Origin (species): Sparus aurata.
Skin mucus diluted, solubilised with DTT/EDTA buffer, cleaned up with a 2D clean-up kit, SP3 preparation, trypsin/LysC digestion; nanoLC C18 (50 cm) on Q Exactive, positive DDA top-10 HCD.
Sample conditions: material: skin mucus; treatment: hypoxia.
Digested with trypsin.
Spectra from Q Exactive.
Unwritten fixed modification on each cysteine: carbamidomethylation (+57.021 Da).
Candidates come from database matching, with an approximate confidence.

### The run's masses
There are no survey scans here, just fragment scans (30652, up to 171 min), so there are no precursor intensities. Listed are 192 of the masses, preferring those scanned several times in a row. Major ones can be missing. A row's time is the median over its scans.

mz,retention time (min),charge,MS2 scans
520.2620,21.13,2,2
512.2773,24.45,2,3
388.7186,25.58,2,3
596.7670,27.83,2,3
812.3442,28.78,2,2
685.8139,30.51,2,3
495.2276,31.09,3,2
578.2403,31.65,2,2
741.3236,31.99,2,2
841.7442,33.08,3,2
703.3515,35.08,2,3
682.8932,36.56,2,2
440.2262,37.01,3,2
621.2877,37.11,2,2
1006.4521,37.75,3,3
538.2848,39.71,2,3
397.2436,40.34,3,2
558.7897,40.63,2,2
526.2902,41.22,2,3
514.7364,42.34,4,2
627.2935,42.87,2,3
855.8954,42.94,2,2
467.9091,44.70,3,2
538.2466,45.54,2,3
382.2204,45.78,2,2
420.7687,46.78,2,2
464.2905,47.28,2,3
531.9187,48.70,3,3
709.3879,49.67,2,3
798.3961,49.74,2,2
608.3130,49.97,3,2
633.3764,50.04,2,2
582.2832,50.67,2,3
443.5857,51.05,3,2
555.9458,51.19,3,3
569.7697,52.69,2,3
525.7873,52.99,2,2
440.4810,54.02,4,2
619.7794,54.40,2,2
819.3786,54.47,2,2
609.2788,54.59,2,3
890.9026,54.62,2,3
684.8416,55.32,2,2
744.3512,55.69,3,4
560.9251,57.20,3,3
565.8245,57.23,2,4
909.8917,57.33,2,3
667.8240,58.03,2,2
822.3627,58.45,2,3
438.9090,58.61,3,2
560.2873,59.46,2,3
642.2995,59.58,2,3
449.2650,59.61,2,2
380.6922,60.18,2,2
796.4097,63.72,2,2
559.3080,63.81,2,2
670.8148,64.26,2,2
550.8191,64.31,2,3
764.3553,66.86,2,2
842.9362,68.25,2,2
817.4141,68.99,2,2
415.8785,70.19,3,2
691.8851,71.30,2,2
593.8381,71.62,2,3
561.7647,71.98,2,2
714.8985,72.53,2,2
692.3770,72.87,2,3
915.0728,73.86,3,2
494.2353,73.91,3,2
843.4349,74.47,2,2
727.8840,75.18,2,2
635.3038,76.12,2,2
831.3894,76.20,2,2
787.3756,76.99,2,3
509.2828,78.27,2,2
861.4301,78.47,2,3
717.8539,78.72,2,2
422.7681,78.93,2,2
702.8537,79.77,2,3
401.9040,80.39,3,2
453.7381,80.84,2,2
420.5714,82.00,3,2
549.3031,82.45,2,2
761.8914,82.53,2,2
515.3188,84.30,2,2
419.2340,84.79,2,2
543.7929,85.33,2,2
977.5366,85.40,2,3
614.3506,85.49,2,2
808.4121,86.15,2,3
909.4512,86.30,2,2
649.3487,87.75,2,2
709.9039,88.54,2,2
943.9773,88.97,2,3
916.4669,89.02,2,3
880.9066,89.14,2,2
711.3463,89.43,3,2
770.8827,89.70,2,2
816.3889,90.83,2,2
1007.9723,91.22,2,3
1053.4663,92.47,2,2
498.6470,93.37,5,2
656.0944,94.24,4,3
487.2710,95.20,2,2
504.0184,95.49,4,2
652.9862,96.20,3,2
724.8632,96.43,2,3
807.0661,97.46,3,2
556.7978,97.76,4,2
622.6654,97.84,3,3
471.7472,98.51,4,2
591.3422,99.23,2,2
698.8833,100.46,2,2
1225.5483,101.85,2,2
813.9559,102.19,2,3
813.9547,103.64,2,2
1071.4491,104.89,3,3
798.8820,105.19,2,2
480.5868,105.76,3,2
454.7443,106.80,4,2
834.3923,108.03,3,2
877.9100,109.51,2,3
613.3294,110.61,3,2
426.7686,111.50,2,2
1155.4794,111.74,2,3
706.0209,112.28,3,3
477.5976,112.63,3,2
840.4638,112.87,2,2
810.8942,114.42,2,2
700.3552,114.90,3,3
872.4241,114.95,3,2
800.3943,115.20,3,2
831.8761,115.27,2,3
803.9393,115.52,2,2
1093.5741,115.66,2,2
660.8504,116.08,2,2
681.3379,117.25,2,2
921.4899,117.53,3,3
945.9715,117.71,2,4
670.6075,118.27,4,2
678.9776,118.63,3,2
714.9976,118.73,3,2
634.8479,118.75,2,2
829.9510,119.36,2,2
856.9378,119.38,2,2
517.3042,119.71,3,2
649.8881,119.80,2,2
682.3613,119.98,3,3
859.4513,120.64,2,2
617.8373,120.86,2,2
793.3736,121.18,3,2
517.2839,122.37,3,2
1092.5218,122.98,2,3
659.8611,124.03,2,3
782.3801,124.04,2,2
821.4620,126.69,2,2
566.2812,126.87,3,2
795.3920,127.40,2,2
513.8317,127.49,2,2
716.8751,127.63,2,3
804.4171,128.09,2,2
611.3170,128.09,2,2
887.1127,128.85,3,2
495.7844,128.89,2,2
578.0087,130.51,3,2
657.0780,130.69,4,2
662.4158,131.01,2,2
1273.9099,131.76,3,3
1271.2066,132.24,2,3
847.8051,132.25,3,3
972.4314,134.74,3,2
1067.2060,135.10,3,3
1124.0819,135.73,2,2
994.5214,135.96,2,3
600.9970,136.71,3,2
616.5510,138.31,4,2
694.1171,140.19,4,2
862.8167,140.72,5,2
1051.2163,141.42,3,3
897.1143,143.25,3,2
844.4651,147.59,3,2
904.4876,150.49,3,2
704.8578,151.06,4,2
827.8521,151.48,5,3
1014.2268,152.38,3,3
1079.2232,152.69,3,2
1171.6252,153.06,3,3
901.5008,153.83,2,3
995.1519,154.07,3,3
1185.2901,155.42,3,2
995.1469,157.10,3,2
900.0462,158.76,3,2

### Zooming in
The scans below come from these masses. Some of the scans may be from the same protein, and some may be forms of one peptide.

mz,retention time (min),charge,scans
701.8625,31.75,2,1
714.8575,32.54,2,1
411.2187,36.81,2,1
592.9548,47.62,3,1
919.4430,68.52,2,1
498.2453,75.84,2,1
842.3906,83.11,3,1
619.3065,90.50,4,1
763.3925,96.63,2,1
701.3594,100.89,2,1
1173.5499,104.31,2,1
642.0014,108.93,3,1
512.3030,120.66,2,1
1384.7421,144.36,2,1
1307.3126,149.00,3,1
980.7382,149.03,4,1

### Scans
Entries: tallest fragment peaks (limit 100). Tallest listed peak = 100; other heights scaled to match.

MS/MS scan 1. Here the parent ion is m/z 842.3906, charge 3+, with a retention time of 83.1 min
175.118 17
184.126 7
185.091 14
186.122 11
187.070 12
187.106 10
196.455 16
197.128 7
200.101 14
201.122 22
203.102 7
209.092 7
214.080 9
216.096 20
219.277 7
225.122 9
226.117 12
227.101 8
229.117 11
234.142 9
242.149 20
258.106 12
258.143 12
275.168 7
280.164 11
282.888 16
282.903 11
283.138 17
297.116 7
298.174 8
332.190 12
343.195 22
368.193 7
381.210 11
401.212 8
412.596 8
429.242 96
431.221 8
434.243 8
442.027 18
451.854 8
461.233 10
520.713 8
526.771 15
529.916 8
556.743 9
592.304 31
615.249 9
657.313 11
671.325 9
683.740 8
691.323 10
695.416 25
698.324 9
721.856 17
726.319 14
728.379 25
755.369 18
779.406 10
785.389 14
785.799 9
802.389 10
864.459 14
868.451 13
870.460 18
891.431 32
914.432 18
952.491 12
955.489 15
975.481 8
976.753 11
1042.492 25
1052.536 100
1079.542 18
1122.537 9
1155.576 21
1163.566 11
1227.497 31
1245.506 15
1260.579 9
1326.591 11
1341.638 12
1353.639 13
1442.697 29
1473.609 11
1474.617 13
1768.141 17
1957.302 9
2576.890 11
Matched peaks:
187.070 → b2
258.106 → b3
258.143 → y2-NH3
275.168 → y2
280.164 → int(PSL-H2O)
283.138 → int(PGQ)
298.174 → int(PSL)
332.190 → y3
429.242 → y4
461.233 → int(PSLY)
526.771 → y9 2+
592.304 → y5
698.324 → a7
726.319 → b7
755.369 → y6
868.451 → y7
955.489 → y8
1052.536 → y9
1163.566 → y10-H2O
1227.497 → b13-H2O
1245.506 → b13
1473.609 → b15
1474.617 → b15 13C
Interpretation: GEAMSHLNSSSGSVEPSLYYPGQK (prob. 99%)

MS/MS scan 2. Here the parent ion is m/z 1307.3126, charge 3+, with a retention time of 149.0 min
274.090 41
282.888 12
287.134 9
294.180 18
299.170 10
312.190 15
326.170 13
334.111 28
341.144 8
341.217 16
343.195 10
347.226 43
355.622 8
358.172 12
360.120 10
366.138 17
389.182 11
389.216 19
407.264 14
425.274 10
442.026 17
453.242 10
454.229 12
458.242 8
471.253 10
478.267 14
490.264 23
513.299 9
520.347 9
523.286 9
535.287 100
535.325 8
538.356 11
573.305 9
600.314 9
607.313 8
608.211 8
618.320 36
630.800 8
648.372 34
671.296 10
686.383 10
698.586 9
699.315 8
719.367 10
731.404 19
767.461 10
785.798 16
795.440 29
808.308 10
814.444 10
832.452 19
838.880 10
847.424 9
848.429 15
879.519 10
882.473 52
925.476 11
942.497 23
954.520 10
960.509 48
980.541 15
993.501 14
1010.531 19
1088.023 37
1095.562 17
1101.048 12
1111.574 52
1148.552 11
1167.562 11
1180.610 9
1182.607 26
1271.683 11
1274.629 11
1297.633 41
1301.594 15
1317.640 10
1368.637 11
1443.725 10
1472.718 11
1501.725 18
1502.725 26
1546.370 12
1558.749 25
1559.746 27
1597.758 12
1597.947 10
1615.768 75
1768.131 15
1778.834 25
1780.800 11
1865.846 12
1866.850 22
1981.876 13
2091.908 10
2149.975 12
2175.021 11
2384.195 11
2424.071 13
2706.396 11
Matched peaks:
287.134 → int(QTG)
294.180 → int(PIT-H2O)
299.170 → int(LGQ)
312.190 → int(PIT)
343.195 → int(IQT)
347.226 → y3
358.172 → int(QTGA)
389.182 → int(GMIS)
389.216 → b3
425.274 → int(PITI)
478.267 → y4
490.264 → b4
535.287 → y5
538.356 → int(PITIL)
600.314 → b6-H2O
618.320 → b6
648.372 → y6
731.404 → b7
795.440 → y7
814.444 → b8-H2O
832.452 → b8
882.473 → y8
942.497 → b10-H2O
960.509 → b10
993.501 → y9-NH3
1010.531 → y9
1111.574 → y10
1182.607 → y11
1271.683 → b13
1297.633 → y12
1501.725 → y14
1502.725 → y14 13C
1558.749 → y15
1559.746 → y15 13C
1597.758 → y16-H2O
1615.768 → y16
1778.834 → y17
1865.846 → y18
1866.850 → y18 13C
2091.908 → y20-NH3
Interpretation: FIQTGAITGAPITILGQEQDSYGGGFDATQSFIGMISK (prob. 99%)

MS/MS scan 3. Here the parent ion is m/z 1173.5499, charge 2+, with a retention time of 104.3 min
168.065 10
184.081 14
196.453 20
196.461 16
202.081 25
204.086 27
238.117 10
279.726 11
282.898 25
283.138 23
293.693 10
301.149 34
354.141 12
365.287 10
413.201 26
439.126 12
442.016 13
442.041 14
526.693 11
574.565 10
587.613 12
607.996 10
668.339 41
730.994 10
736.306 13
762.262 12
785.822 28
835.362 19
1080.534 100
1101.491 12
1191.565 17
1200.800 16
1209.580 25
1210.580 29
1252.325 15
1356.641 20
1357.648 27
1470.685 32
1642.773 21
Matched peaks:
202.081 → b2
283.138 → b3-H2O
301.149 → b3
413.201 → int(PSLD)
439.126 → int(DYC)
668.339 → y5
1080.534 → y9
1191.565 → y10-H2O
1209.580 → y10
1210.580 → y10 13C
1356.641 → y11
1357.648 → y11 13C
1470.685 → y12
1642.773 → y14
Interpretation: NSVTNSTTANFEPSLDYCVVK (prob. 90%)

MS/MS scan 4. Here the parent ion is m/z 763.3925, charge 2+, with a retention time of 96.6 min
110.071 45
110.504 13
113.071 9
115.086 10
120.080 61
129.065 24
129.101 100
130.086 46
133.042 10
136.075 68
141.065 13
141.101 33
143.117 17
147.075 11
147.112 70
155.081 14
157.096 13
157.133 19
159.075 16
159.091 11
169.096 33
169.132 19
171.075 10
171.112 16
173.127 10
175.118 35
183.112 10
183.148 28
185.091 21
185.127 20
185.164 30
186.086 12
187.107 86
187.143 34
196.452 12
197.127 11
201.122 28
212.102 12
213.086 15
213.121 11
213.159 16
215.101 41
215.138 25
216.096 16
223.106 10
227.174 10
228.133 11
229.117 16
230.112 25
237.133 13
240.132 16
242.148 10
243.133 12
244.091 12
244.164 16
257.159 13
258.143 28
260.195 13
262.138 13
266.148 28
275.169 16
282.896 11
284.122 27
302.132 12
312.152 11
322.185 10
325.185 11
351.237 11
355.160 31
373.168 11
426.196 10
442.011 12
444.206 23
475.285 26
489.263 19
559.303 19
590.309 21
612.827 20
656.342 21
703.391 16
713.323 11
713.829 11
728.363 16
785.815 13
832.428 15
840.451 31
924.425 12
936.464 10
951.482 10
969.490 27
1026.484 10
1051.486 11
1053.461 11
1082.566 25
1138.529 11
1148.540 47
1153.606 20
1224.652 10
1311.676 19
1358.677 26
Matched peaks:
110.071 → H immonium
129.101 → y1-H2O
130.086 → y1-NH3
147.112 → y1
187.107 → a2
212.102 → int(SAA-H2O)
215.101 → b2
230.112 → int(SAA)
257.159 → y2-H2O
258.143 → y2-NH3
275.169 → y2
284.122 → b3-H2O
302.132 → b3
355.160 → b4-H2O
373.168 → b4
426.196 → b5-H2O
444.206 → b5
475.285 → y4
590.309 → y5
612.827 → y11 2+
656.342 → y12 2+
703.391 → y6
840.451 → y7
936.464 → b9
951.482 → y8-H2O
969.490 → y8
1051.486 → b10
1082.566 → y9
1138.529 → b11
1153.606 → y10
1224.652 → y11
1311.676 → y12
Interpretation: DVSAALEHLDSLQK (prob. 90%)

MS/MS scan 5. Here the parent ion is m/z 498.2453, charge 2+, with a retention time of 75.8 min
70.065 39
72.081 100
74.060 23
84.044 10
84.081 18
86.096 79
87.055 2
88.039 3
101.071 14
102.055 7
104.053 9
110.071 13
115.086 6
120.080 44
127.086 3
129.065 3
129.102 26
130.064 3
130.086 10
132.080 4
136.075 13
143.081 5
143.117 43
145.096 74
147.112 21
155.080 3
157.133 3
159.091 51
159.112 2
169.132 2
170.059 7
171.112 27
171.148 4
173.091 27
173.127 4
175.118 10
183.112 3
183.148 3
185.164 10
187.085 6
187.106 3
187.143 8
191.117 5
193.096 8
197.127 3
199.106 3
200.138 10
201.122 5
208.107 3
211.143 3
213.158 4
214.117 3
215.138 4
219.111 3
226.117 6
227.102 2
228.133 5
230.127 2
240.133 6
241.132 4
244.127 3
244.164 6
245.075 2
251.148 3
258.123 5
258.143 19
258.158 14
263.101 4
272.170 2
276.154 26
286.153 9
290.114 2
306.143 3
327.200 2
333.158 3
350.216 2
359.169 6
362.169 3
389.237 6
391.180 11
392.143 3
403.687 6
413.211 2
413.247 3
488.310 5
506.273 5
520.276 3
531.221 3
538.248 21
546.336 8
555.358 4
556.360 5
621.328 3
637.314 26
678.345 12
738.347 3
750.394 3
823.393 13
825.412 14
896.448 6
Matched peaks:
72.081 → V immonium
74.060 → a1
84.044 → E-H2O immonium
84.081 → K-NH3 immonium
88.039 → D immonium
102.055 → E immonium
120.080 → F immonium
129.102 → y1-H2O
130.086 → y1-NH3
145.096 → a2
147.112 → y1
155.080 → b2-H2O
159.091 → W immonium
173.091 → b2
230.127 → int(AW-CO)
245.075 → int(DE)
258.123 → int(AW)
258.143 → y2-H2O
258.158 → int(WV-CO)
263.101 → int(FD)
276.154 → y2
286.153 → int(WV)
359.169 → b3
362.169 → int(VFD)
391.180 → y3
392.143 → int(FDE)
403.687 → y6-NH3 2+
538.248 → y4
637.314 → y5
823.393 → y6
Interpretation: TAWVFDEK (prob. 99%)

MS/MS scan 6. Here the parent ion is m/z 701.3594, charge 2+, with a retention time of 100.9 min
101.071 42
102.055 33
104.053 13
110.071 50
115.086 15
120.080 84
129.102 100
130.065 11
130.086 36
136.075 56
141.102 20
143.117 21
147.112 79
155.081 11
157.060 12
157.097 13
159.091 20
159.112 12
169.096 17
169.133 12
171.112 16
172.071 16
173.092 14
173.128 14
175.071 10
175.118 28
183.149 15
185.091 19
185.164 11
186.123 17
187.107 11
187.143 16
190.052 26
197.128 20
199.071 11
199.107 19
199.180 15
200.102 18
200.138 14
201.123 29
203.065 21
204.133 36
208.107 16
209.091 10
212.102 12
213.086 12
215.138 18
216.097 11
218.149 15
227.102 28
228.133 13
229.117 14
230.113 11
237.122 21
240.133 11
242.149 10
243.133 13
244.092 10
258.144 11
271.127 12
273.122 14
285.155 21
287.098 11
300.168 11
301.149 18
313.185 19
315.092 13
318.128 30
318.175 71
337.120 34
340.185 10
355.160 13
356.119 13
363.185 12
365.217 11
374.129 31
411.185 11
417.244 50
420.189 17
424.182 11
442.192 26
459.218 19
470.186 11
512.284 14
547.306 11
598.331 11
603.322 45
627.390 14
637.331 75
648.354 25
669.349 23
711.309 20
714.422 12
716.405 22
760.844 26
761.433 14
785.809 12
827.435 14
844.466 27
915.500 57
Matched peaks:
101.071 → Q immonium
129.102 → y1-H2O
130.086 → y1-NH3
147.112 → y1
159.091 → W immonium
175.071 → a2
186.123 → y2-H2O
187.107 → y2-NH3
203.065 → b2
204.133 → y2
242.149 → int(GLA)
285.155 → int(NGL)
287.098 → int(DNG)
301.149 → y3-NH3
313.185 → int(LAQ)
318.175 → y3
356.119 → b4-H2O
374.129 → b4
417.244 → y4
470.186 → b5-NH3
603.322 → y5
716.405 → y6
827.435 → y7-NH3
844.466 → y7
915.500 → y8
Interpretation: SDNGLAQLWVNGK (prob. 99%)

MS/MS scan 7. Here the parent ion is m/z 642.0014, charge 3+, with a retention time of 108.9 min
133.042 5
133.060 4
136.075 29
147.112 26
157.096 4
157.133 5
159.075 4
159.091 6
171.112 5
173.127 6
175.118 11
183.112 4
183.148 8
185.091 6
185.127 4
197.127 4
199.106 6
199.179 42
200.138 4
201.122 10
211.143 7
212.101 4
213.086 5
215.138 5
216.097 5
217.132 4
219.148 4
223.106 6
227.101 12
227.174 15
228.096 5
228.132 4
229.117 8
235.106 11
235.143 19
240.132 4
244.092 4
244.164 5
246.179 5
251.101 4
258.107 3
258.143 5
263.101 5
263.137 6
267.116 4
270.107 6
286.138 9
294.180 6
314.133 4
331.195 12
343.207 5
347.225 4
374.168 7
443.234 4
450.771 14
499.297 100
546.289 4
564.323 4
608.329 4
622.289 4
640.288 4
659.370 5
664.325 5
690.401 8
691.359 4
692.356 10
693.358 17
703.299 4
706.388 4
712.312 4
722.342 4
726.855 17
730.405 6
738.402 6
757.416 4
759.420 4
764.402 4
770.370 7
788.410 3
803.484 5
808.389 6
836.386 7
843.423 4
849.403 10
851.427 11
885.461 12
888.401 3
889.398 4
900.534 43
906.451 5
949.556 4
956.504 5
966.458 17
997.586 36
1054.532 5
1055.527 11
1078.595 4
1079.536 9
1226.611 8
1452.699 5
Matched peaks:
147.112 → y1
199.179 → a2
217.132 → y3-NH3 2+
227.174 → b2
286.138 → int(TSP)
294.180 → y2
314.133 → int(SPE)
374.168 → int(PEF)
564.323 → y4
693.358 → y5
726.855 → y12 2+
764.402 → y6
770.370 → y13 2+
849.403 → y15 2+
851.427 → y7
966.458 → y8
1055.527 → b10-H2O
1079.536 → y9
1226.611 → y10
1452.699 → y12
Interpretation: ILGTSPEFIDSAENRFK (prob. 99%)

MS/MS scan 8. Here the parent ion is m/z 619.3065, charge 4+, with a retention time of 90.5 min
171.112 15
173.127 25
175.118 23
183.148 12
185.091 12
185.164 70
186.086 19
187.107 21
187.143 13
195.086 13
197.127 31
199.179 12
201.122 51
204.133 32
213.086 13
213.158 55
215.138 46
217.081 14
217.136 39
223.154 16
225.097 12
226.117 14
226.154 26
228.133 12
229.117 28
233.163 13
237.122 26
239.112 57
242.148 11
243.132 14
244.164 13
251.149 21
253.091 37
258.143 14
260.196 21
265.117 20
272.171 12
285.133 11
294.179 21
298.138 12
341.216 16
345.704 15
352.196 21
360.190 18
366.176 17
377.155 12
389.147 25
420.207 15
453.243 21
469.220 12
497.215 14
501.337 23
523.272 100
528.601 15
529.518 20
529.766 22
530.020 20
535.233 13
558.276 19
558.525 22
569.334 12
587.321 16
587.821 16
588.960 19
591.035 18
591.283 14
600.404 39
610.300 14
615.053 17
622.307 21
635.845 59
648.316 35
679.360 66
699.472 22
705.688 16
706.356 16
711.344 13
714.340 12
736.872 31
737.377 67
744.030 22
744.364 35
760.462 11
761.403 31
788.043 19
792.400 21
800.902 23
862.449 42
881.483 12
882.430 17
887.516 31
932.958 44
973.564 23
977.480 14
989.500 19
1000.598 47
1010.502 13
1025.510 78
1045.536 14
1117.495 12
Matched peaks:
175.118 → y1
217.136 → a2
272.171 → y2
345.704 → y5 2+
352.196 → int(HLT)
366.176 → int(DHL)
453.243 → y11 3+
469.220 → a4
497.215 → b4
523.272 → y8 2+
529.518 → y17 4+
529.766 → y17 4+ 13C
530.020 → y17 4+ 13C2
558.276 → y18 4+
558.525 → y18 4+ 13C
587.321 → y9 2+
587.821 → y9 2+ 13C
591.035 → y19 4+
591.283 → y19 4+ 13C
610.300 → b5
615.053 → p-NH3 4+
622.307 → y15 3+
635.845 → y10 2+
679.360 → y11 2+
705.688 → y17 3+
711.344 → b6
736.872 → y12 2+
744.030 → y18 3+
744.364 → y18 3+ 13C
800.902 → y13 2+
882.430 → y14 2+
932.958 → y15 2+
989.500 → y16 2+
1045.536 → y8
1117.495 → b9
Interpretation: LMDHLTYQDSPKPEEVYRPR (prob. 99%)
Probably co-isolated: VLYTLLDSEGK, charge 2, m/z 619.34; its peaks: y2 204.133, b2 213.158, y4 420.207, y5 535.233, y6 648.316, y7 761.403, y8 862.449, y9 1025.510

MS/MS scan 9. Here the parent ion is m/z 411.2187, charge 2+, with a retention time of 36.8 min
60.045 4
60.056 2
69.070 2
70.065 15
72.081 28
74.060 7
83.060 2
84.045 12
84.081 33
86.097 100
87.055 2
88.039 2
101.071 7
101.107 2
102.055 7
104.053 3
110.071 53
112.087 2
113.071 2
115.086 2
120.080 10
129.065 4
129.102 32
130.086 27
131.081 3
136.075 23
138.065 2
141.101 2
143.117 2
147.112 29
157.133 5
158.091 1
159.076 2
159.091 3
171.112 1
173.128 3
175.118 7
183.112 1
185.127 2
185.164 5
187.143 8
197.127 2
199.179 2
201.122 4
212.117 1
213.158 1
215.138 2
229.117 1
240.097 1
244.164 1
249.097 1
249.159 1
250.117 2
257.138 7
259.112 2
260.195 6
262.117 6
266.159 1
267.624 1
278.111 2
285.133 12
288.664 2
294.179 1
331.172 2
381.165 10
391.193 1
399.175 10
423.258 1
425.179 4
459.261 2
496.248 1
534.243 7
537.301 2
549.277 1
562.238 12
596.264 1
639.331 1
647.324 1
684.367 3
Matched peaks:
84.081 → K-NH3 immonium
86.097 → L/I immonium
101.107 → K immonium
110.071 → H immonium
120.080 → F immonium
129.102 → y1-H2O
130.086 → y1-NH3
136.075 → Y immonium
147.112 → y1
260.195 → y2
262.117 → b3
381.165 → b4-H2O
399.175 → b4
423.258 → y3
534.243 → a5
562.238 → b5
Interpretation: FGGHYLK (prob. 65%)

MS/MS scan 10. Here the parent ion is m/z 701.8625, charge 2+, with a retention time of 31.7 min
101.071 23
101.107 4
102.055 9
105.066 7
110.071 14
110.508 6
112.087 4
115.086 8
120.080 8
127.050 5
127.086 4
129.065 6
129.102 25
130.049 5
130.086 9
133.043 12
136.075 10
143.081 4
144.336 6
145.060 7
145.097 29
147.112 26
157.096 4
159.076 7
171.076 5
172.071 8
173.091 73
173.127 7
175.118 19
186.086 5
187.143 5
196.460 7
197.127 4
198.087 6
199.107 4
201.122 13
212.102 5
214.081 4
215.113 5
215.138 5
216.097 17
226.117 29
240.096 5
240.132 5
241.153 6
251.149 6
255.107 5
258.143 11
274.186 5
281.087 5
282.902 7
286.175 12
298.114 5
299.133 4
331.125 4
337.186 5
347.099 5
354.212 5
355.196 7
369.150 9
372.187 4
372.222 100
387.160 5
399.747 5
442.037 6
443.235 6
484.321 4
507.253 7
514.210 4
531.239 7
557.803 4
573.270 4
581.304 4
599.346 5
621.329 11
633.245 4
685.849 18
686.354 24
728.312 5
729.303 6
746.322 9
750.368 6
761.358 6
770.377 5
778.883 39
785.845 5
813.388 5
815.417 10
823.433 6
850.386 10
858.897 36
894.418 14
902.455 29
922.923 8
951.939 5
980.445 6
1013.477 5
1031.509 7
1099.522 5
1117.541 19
Matched peaks:
101.071 → Q immonium
101.107 → K immonium
129.102 → y1-H2O
130.086 → y1-NH3
145.097 → a2
147.112 → y1
173.091 → b2
258.143 → y2-NH3
286.175 → b3
331.125 → int(QSD)
354.212 → y3-H2O
355.196 → b4-H2O
372.222 → y3
599.346 → y5
815.417 → y7
902.455 → y8
1013.477 → b10-H2O
1099.522 → y10-H2O
1117.541 → y10
Interpretation: TALSQSDTNIPQK (prob. 99%)

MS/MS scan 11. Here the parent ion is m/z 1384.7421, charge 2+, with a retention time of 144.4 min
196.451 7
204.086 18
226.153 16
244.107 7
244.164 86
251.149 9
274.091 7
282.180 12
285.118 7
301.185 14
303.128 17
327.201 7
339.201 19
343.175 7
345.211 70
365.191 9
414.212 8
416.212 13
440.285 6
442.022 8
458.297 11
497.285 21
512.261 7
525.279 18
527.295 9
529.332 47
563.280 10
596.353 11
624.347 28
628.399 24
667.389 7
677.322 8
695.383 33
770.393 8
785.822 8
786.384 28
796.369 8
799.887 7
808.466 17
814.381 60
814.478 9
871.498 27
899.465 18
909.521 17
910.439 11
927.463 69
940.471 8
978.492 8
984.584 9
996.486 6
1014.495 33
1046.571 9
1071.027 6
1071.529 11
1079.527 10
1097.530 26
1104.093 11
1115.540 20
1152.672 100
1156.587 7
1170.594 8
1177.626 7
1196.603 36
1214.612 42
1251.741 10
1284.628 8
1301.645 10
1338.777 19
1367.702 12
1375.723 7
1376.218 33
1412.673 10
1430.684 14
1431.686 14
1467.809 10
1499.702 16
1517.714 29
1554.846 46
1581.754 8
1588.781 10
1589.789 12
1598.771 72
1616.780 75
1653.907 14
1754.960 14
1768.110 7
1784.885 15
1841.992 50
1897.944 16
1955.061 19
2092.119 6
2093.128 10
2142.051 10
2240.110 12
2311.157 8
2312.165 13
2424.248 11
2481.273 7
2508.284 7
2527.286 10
Matched peaks:
226.153 → y2-H2O
244.107 → int(GW)
244.164 → y2
251.149 → int(HL)
282.180 → int(PAL)
285.118 → b3-H2O
303.128 → b3
327.201 → y3-H2O
339.201 → int(PALG)
343.175 → int(GWV)
345.211 → y3
365.191 → int(NHL)
414.212 → int(GWVA)
416.212 → b4
440.285 → y4-H2O
458.297 → y4
512.261 → int(LFNH)
525.279 → int(PALGW)
529.332 → y5
563.280 → b5
624.347 → int(PALGWV)
628.399 → y6
677.322 → b6
786.384 → a7
796.369 → b7-H2O
799.887 → b15-H2O 2+
814.381 → b7
814.478 → y7
871.498 → y8
899.465 → a8
910.439 → b8-NH3
927.463 → b8
940.471 → b18-H2O 2+
984.584 → y9
996.486 → b9-H2O
1014.495 → b9
1046.571 → y20 2+
1071.027 → b20 2+
1071.529 → b20 2+ 13C
1097.530 → b10-H2O
1115.540 → b10
1152.672 → y11
1196.603 → b11-H2O
1214.612 → b11
1251.741 → y12
1301.645 → b12
1338.777 → y13
1375.723 → p-H2O 2+
1376.218 → p-NH3 2+
1412.673 → b13-H2O
1430.684 → b13
1431.686 → b13 13C
1467.809 → y14
1499.702 → b14-H2O
1517.714 → b14
1554.846 → y15
1588.781 → a15
1589.789 → a15 13C
1598.771 → b15-H2O
1616.780 → b15
1653.907 → y16
1754.960 → y17
1784.885 → b17
1841.992 → y18
1897.944 → b18
1955.061 → y19
2092.119 → y20
2093.128 → y20 13C
2240.110 → b21
2311.157 → b22
2312.165 → b22 13C
2424.248 → b23
2508.284 → b24-NH3
Interpretation: SSQLFNHLSTVSESVPALGWVAITPK (prob. 90%)

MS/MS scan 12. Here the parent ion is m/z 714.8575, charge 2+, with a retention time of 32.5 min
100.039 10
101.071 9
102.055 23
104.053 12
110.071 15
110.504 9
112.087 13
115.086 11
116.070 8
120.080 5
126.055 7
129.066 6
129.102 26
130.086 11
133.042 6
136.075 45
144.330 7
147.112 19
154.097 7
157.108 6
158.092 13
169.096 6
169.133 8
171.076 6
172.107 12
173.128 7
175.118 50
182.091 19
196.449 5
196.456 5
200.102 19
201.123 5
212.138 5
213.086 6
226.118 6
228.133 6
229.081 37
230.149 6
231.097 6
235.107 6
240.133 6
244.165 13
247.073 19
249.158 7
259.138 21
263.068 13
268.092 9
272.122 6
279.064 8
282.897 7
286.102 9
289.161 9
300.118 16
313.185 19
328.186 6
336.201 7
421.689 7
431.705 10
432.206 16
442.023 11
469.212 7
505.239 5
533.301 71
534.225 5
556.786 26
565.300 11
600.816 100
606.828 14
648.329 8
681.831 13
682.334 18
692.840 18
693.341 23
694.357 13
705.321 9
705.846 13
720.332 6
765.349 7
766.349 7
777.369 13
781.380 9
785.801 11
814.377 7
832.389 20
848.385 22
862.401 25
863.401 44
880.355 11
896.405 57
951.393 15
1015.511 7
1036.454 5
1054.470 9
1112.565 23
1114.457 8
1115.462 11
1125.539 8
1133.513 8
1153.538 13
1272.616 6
Matched peaks:
100.039 → b1
102.055 → E immonium
112.087 → R-NH3 immonium
157.108 → y1-H2O
158.092 → y1-NH3
175.118 → y1
229.081 → b2
259.138 → y2-NH3
272.122 → a3
300.118 → b3
533.301 → y5
556.786 → y10-NH3 2+
565.300 → y10 2+
600.816 → y11 2+
648.329 → y6
705.846 → p-H2O 2+
777.369 → y7
781.380 → b7
896.405 → b8
1015.511 → y9-NH3
1036.454 → b10-H2O
1054.470 → b10
1112.565 → y10-NH3
1153.538 → b11
Interpretation: [Acetyl]-GEAPVREDGTVTR (prob. 99%)

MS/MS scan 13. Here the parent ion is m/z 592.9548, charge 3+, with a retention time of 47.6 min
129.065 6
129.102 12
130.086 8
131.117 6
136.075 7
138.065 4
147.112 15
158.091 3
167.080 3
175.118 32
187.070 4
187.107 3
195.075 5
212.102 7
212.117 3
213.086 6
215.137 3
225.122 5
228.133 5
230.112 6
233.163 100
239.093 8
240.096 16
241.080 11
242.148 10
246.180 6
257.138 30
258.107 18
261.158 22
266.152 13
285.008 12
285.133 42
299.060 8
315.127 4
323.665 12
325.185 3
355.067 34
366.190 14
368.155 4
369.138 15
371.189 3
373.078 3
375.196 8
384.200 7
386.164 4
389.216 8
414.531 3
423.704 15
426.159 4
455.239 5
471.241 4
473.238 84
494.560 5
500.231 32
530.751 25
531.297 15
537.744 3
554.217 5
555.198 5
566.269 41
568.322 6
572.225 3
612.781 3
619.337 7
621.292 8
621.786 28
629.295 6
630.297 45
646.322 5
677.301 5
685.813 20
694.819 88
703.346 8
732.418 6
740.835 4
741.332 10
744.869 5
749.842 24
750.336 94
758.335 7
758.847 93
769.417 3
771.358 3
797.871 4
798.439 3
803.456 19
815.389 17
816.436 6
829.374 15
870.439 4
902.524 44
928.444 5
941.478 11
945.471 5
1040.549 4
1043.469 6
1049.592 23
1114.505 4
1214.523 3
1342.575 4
Matched peaks:
158.091 → y1-NH3
175.118 → y1
187.070 → int(AD)
230.112 → int(QE-CO)
233.163 → a2
240.096 → int(QE-H2O)
242.148 → int(LQ)
258.107 → int(QE)
261.158 → b2
266.152 → y4 2+
315.127 → int(QAD)
323.665 → y5 2+
368.155 → int(QEQ-H2O)
371.189 → int(LQE)
375.196 → y3
386.164 → int(QEQ)
389.216 → b3
423.704 → y7 2+
473.238 → y8 2+
530.751 → y9 2+
531.297 → y4
566.269 → y10 2+
621.292 → y11-H2O 2+
621.786 → y11-NH3 2+
630.297 → y11 2+
646.322 → b5
685.813 → y12-H2O 2+
694.819 → y12 2+
749.842 → y13-H2O 2+
750.336 → y13-NH3 2+
758.335 → y6-NH3
758.847 → y13 2+
815.389 → y14 2+
829.374 → y7-NH3
928.444 → y8-NH3
945.471 → y8
1043.469 → y9-NH3
1114.505 → b10-NH3
Interpretation: FLQEQADVAEDRAER (prob. 99%)
Probably co-isolated: HFVALSTNAVK, charge 2, m/z 593.83; its peaks: y1 147.112, y2 246.180, b2 285.133, b3 384.200, b4 455.239, b5 568.322, y6 619.337, y7 732.418, y8 803.456, b8 870.439, y9 902.524, b9 941.478, b10 1040.549, y10 1049.592

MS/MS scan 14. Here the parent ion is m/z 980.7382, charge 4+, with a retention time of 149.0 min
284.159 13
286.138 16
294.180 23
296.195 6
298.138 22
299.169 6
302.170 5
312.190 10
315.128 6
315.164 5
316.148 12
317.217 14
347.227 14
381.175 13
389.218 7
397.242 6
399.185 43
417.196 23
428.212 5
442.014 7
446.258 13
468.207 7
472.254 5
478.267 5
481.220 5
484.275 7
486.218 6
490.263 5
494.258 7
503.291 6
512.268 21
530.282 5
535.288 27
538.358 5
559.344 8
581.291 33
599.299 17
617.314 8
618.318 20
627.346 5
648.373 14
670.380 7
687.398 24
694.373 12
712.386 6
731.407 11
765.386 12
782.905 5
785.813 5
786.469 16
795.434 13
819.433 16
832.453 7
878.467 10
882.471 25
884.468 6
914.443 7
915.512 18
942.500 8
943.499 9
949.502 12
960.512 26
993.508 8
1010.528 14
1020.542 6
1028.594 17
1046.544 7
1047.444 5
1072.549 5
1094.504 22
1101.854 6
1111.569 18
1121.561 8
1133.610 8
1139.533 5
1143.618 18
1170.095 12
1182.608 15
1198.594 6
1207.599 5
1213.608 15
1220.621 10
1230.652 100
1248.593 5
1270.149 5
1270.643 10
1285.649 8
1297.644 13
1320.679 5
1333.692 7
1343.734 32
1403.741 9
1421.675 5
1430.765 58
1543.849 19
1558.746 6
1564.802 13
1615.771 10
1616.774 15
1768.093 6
The same neutral mass as scan 2, at another charge and at about the same time. Shared peaks include scan 2's y7, y8, y9, y10, y11, y12, y15 and y16.
Matched peaks:
294.180 → int(PIT-H2O)
299.169 → int(LGQ)
312.190 → int(PIT)
315.128 → int(GQE)
347.227 → y3
389.218 → b3
428.212 → int(LGQE)
472.254 → b4-H2O
478.267 → y4
490.263 → b4
535.288 → y5
538.358 → int(PITIL)
618.318 → b6
648.373 → y6
731.407 → b7
795.434 → y7
832.453 → b8
882.471 → y8
942.500 → b10-H2O
960.512 → b10
993.508 → y9-NH3
1010.528 → y9
1111.569 → y10
1182.608 → y11
1297.644 → y12
1558.746 → y15
1615.771 → y16
1616.774 → y16 13C
Interpretation: FIQTGAITGAPITILGQEQDSYGGGFDATQSFIGMISK (prob. 90%)

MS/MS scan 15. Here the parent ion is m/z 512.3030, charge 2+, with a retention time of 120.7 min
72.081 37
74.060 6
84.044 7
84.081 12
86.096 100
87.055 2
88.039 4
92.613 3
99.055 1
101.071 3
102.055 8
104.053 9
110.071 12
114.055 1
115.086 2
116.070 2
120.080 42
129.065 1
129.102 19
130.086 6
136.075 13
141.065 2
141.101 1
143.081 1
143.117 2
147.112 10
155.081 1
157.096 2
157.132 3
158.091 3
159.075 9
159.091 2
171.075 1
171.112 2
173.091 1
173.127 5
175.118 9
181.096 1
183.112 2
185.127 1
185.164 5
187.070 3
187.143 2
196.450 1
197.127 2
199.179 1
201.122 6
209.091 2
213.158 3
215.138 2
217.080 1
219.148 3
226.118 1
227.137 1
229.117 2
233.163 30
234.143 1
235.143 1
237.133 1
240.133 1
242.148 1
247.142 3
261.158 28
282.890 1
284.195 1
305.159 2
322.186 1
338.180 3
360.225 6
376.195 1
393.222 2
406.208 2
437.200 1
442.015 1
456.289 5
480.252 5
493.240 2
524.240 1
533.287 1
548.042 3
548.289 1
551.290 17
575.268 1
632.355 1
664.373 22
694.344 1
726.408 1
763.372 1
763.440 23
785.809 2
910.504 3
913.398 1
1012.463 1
Matched peaks:
72.081 → V immonium
86.096 → L/I immonium
120.080 → F immonium
141.065 → int(AS-H2O)
157.132 → int(LA-CO)
158.091 → y1-NH3
159.075 → int(AS)
175.118 → y1
185.127 → int(LA)
185.164 → int(VL-CO)
213.158 → int(VL)
219.148 → int(FV-CO)
233.163 → a2
247.142 → int(FV)
261.158 → b2
284.195 → int(VLA)
305.159 → y2-NH3
322.186 → y2
360.225 → b3
376.195 → y3-NH3
393.222 → y3
480.252 → y4
551.290 → y5
664.373 → y6
763.440 → y7
910.504 → y8
Interpretation: IFVLASAFR (prob. 99%)

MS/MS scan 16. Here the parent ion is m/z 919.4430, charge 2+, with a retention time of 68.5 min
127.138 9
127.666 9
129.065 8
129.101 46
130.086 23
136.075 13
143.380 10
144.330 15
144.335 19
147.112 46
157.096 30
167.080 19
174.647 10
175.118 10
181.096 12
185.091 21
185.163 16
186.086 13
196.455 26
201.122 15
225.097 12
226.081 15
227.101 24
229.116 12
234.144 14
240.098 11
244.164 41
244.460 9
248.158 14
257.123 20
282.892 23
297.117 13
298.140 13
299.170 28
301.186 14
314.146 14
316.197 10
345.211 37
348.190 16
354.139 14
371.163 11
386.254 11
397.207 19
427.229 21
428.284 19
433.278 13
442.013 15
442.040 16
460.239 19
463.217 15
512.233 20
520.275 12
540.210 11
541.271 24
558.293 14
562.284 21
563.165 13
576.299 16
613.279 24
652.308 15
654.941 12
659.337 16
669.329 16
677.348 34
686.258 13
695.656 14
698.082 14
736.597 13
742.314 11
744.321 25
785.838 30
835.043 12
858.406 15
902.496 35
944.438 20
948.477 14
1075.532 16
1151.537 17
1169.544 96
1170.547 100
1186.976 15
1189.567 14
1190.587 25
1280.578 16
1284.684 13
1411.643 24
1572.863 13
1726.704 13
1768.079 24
Matched peaks:
129.101 → y1-H2O
130.086 → y1-NH3
136.075 → Y immonium
147.112 → y1
234.144 → y2
299.170 → b3
314.146 → int(GQQ)
397.207 → y3
427.229 → b4
512.233 → y4
541.271 → b5
613.279 → y5
652.308 → b6-NH3
669.329 → b6
744.321 → y6
944.438 → y8
1151.537 → y10-H2O
1169.544 → y10
1170.547 → y10 13C
1280.578 → y11-NH3
1411.643 → y12
Interpretation: LGQQNQPQSLMTDYSK (prob. 99%)

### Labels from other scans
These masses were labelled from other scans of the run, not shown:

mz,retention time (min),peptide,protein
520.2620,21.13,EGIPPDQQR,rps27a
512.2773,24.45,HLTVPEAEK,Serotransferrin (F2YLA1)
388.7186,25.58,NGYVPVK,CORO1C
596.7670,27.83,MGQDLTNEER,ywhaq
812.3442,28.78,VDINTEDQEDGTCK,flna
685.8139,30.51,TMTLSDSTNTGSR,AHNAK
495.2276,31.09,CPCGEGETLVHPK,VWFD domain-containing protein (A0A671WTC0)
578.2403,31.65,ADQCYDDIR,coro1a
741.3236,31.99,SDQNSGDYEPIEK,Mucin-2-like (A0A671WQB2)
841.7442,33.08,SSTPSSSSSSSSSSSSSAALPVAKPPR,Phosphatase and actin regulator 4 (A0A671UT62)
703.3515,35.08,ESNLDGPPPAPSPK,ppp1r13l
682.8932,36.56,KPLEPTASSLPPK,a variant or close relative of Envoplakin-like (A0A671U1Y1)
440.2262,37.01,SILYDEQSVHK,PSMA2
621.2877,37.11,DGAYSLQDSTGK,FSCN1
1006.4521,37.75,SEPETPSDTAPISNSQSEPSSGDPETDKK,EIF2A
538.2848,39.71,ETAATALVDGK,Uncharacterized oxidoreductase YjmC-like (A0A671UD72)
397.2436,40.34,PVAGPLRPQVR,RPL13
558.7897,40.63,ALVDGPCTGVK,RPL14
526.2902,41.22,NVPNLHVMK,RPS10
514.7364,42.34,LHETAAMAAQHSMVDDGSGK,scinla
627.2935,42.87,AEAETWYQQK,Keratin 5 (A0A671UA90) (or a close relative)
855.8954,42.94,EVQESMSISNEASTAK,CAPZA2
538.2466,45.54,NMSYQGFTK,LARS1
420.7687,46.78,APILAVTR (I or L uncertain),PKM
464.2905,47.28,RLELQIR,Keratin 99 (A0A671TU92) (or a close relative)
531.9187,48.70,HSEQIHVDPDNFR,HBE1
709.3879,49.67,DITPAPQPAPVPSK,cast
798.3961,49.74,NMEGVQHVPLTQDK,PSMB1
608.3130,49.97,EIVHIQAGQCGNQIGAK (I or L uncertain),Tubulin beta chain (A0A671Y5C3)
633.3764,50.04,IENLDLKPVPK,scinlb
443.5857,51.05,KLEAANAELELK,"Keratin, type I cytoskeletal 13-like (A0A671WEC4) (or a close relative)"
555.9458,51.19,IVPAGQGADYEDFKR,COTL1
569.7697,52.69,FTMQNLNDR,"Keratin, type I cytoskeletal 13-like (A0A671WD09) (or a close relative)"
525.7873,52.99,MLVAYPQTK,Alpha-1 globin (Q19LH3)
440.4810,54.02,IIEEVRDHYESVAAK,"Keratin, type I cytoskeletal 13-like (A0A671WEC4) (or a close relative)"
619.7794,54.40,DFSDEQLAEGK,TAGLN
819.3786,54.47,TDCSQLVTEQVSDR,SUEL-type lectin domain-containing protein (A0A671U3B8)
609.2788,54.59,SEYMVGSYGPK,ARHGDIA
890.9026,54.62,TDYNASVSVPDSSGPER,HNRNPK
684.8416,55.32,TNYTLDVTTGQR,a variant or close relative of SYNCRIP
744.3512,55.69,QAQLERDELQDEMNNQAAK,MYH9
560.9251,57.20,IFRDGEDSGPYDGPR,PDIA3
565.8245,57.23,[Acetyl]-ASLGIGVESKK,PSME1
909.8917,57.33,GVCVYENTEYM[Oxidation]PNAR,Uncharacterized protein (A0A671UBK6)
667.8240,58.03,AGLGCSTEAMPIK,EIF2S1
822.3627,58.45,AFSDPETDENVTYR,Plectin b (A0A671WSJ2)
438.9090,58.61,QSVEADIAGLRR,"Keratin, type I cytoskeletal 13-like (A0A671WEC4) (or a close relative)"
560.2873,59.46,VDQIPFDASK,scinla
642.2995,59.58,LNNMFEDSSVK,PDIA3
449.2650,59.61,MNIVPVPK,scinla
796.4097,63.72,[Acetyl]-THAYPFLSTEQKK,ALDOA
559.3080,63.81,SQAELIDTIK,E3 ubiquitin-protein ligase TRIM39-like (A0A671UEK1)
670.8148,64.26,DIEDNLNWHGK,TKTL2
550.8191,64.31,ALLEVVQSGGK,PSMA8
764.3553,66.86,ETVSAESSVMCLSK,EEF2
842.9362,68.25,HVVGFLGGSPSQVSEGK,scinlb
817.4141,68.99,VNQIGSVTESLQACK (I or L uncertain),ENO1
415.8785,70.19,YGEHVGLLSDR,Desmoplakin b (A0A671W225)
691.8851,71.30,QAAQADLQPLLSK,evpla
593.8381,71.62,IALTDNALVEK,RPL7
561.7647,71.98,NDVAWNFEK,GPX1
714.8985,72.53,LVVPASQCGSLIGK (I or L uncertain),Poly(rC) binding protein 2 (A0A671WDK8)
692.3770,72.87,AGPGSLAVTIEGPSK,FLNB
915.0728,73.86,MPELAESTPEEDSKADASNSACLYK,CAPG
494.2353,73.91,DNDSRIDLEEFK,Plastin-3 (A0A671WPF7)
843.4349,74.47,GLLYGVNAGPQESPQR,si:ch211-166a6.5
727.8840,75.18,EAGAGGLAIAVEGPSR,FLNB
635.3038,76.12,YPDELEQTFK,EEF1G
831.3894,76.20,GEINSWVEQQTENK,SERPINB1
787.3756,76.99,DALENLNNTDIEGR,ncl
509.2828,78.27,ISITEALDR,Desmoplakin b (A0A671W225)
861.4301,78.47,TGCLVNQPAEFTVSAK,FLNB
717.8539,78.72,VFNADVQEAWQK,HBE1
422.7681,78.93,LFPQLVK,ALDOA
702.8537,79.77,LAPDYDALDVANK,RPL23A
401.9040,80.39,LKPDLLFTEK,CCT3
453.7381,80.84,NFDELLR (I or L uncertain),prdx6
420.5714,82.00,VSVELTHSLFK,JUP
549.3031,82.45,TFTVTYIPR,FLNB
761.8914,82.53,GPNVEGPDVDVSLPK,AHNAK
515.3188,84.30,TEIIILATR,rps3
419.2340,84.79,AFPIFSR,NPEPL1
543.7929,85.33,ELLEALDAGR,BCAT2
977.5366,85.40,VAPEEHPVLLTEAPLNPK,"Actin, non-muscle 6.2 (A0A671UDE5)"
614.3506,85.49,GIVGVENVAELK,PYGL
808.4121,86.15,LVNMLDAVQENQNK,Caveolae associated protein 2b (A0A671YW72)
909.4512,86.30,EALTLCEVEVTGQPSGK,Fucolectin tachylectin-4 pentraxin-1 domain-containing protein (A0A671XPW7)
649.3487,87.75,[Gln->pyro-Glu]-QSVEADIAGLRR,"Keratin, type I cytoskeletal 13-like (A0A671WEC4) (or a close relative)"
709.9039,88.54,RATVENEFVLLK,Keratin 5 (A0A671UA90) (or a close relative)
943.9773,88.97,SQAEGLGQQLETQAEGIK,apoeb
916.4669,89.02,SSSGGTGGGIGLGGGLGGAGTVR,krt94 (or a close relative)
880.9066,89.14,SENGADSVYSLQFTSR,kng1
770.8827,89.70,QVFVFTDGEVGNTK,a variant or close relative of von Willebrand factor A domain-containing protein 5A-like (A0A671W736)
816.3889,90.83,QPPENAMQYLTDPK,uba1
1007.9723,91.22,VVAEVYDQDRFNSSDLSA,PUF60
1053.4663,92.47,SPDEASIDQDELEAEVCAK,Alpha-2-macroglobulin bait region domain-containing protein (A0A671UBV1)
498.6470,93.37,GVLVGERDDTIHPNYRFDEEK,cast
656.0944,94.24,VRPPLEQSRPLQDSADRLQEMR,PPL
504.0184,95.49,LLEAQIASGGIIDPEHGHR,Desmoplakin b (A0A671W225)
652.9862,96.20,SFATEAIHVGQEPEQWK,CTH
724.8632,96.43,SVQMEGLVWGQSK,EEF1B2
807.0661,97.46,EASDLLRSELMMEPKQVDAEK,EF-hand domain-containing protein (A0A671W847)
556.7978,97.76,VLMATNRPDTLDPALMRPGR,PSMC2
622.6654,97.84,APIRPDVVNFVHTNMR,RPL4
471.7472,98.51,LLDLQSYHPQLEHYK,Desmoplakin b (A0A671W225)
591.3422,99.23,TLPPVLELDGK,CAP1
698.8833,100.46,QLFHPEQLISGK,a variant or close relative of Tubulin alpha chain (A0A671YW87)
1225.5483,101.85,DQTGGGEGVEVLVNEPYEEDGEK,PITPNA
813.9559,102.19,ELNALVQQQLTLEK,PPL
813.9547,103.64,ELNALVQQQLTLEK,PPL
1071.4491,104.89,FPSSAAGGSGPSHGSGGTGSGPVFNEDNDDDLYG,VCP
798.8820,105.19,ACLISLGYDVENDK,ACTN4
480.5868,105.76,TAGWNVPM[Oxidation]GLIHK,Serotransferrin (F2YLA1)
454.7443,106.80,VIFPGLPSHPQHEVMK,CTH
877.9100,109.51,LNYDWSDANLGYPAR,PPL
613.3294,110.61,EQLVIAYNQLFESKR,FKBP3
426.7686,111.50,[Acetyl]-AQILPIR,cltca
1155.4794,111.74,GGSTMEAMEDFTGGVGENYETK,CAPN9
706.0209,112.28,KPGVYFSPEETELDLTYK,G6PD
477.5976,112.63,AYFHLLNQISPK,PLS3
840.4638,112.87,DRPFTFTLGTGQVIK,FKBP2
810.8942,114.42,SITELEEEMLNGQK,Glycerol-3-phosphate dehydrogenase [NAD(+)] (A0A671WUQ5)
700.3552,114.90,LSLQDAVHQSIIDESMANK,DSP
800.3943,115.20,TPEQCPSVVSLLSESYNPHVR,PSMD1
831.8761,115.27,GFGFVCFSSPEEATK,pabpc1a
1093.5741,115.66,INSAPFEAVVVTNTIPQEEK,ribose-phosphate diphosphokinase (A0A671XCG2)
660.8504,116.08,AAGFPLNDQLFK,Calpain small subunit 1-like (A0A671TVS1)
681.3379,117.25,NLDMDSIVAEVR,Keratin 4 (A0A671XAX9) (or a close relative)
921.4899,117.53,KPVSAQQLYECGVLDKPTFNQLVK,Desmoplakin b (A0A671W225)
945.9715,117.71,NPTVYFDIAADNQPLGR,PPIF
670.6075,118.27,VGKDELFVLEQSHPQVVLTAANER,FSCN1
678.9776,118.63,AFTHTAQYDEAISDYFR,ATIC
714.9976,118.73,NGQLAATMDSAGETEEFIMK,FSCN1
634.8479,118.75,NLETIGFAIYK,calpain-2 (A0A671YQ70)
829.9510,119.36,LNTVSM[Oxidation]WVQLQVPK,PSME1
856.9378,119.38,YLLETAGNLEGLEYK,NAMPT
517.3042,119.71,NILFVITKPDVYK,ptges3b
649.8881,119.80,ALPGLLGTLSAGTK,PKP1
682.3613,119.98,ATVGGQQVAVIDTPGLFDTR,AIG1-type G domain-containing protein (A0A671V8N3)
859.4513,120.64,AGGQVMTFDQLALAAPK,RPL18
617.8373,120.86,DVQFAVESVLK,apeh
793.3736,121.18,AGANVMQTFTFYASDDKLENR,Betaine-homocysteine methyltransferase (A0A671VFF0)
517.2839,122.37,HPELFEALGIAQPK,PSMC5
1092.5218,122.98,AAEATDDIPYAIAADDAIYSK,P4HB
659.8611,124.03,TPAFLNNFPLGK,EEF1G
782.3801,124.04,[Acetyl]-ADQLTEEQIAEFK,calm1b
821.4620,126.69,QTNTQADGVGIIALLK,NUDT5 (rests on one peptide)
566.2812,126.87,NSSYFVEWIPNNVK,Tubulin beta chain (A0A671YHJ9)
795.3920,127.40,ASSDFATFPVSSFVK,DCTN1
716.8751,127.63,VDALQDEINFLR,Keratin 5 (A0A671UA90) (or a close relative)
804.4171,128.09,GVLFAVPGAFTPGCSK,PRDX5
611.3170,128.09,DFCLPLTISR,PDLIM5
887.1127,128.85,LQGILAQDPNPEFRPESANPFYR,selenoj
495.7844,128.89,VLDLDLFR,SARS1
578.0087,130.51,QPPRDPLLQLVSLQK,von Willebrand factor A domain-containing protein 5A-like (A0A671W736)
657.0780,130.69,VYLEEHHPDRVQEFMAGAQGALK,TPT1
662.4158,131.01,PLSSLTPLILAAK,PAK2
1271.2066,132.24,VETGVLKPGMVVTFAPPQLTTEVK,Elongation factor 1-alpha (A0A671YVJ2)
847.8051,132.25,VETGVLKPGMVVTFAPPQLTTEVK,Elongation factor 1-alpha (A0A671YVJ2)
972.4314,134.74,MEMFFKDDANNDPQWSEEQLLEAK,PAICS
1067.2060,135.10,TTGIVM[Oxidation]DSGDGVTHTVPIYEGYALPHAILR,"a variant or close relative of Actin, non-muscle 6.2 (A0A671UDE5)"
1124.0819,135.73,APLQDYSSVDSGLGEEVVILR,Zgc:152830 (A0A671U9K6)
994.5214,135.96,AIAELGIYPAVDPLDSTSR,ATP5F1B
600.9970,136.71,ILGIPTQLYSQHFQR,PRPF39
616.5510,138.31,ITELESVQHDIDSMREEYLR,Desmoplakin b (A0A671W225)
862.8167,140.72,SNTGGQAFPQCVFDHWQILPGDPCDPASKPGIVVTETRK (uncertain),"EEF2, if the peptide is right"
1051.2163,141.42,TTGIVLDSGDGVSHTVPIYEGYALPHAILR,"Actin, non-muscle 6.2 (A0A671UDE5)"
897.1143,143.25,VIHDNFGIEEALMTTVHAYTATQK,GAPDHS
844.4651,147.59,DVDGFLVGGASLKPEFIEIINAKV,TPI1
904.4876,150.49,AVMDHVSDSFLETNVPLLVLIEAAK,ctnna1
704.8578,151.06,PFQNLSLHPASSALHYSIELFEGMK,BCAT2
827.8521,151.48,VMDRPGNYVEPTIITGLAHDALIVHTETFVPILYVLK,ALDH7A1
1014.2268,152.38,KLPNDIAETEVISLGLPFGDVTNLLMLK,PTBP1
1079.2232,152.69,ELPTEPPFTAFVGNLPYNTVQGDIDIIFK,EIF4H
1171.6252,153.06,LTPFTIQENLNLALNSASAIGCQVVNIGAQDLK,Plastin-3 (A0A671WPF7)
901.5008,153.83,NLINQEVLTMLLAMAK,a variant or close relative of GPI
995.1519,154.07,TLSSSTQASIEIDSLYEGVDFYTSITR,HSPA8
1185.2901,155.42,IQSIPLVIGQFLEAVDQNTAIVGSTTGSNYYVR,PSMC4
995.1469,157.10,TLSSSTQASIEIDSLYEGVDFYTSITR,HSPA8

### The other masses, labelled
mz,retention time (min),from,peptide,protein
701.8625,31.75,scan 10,TALSQSDTNIPQK,SMC2
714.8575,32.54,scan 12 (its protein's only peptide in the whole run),[Acetyl]-GEAPVREDGTVTR,sh2d5 (rests on one peptide)
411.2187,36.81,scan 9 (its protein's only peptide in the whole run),FGGHYLK (uncertain),"PLEKHG5, if the peptide is right (rests on one peptide)"
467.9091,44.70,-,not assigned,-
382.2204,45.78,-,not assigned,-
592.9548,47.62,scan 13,FLQEQADVAEDRAER,TPM1
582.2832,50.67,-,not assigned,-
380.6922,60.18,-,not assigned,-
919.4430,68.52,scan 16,LGQQNQPQSLMTDYSK,Far upstream element-binding protein 3-like (A0A671TP45)
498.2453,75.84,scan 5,TAWVFDEK,EIF2S1
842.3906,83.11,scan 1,GEAMSHLNSSSGSVEPSLYYPGQK,Far upstream element-binding protein 3-like (A0A671TP45)
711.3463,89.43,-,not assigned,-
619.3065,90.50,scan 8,LMDHLTYQDSPKPEEVYRPR,CAD
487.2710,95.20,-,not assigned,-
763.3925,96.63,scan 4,DVSAALEHLDSLQK,COG3
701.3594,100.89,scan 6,SDNGLAQLWVNGK,Pentraxin family member (A0A671WZA6)
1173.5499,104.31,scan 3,NSVTNSTTANFEPSLDYCVVK,CAD
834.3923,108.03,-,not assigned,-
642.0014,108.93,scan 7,ILGTSPEFIDSAENRFK,CAD
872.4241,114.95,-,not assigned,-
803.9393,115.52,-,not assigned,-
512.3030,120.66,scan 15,IFVLASAFR,CAD
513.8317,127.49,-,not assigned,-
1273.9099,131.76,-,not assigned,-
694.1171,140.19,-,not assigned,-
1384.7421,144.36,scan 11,SSQLFNHLSTVSESVPALGWVAITPK,CAP1
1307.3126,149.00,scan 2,FIQTGAITGAPITILGQEQDSYGGGFDATQSFIGMISK,Pentraxin family member (A0A671WZA6)
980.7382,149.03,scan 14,FIQTGAITGAPITILGQEQDSYGGGFDATQSFIGMISK,Pentraxin family member (A0A671WZA6)
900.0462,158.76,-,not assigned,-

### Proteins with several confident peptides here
- Scans 1 and 16: 2 peptides of Far upstream element-binding protein 3-like (LOC115581238, A0A671TP45). These scans cover residues 38-61 and 503-518 of its 562 residues.
- Scans 2, 6 and 14: 2 peptides of Pentraxin family member (LOC115566838, A0A671WZA6). These scans cover residues 118-130 and 136-173 of its 223 residues.
- Scans 3, 7, 8 and 15: 4 peptides of Multifunctional protein CAD (CAD, A0A671UB43). These scans cover residues 374-393, 719-739, 810-818 and 1036-1052 of its 2224 residues.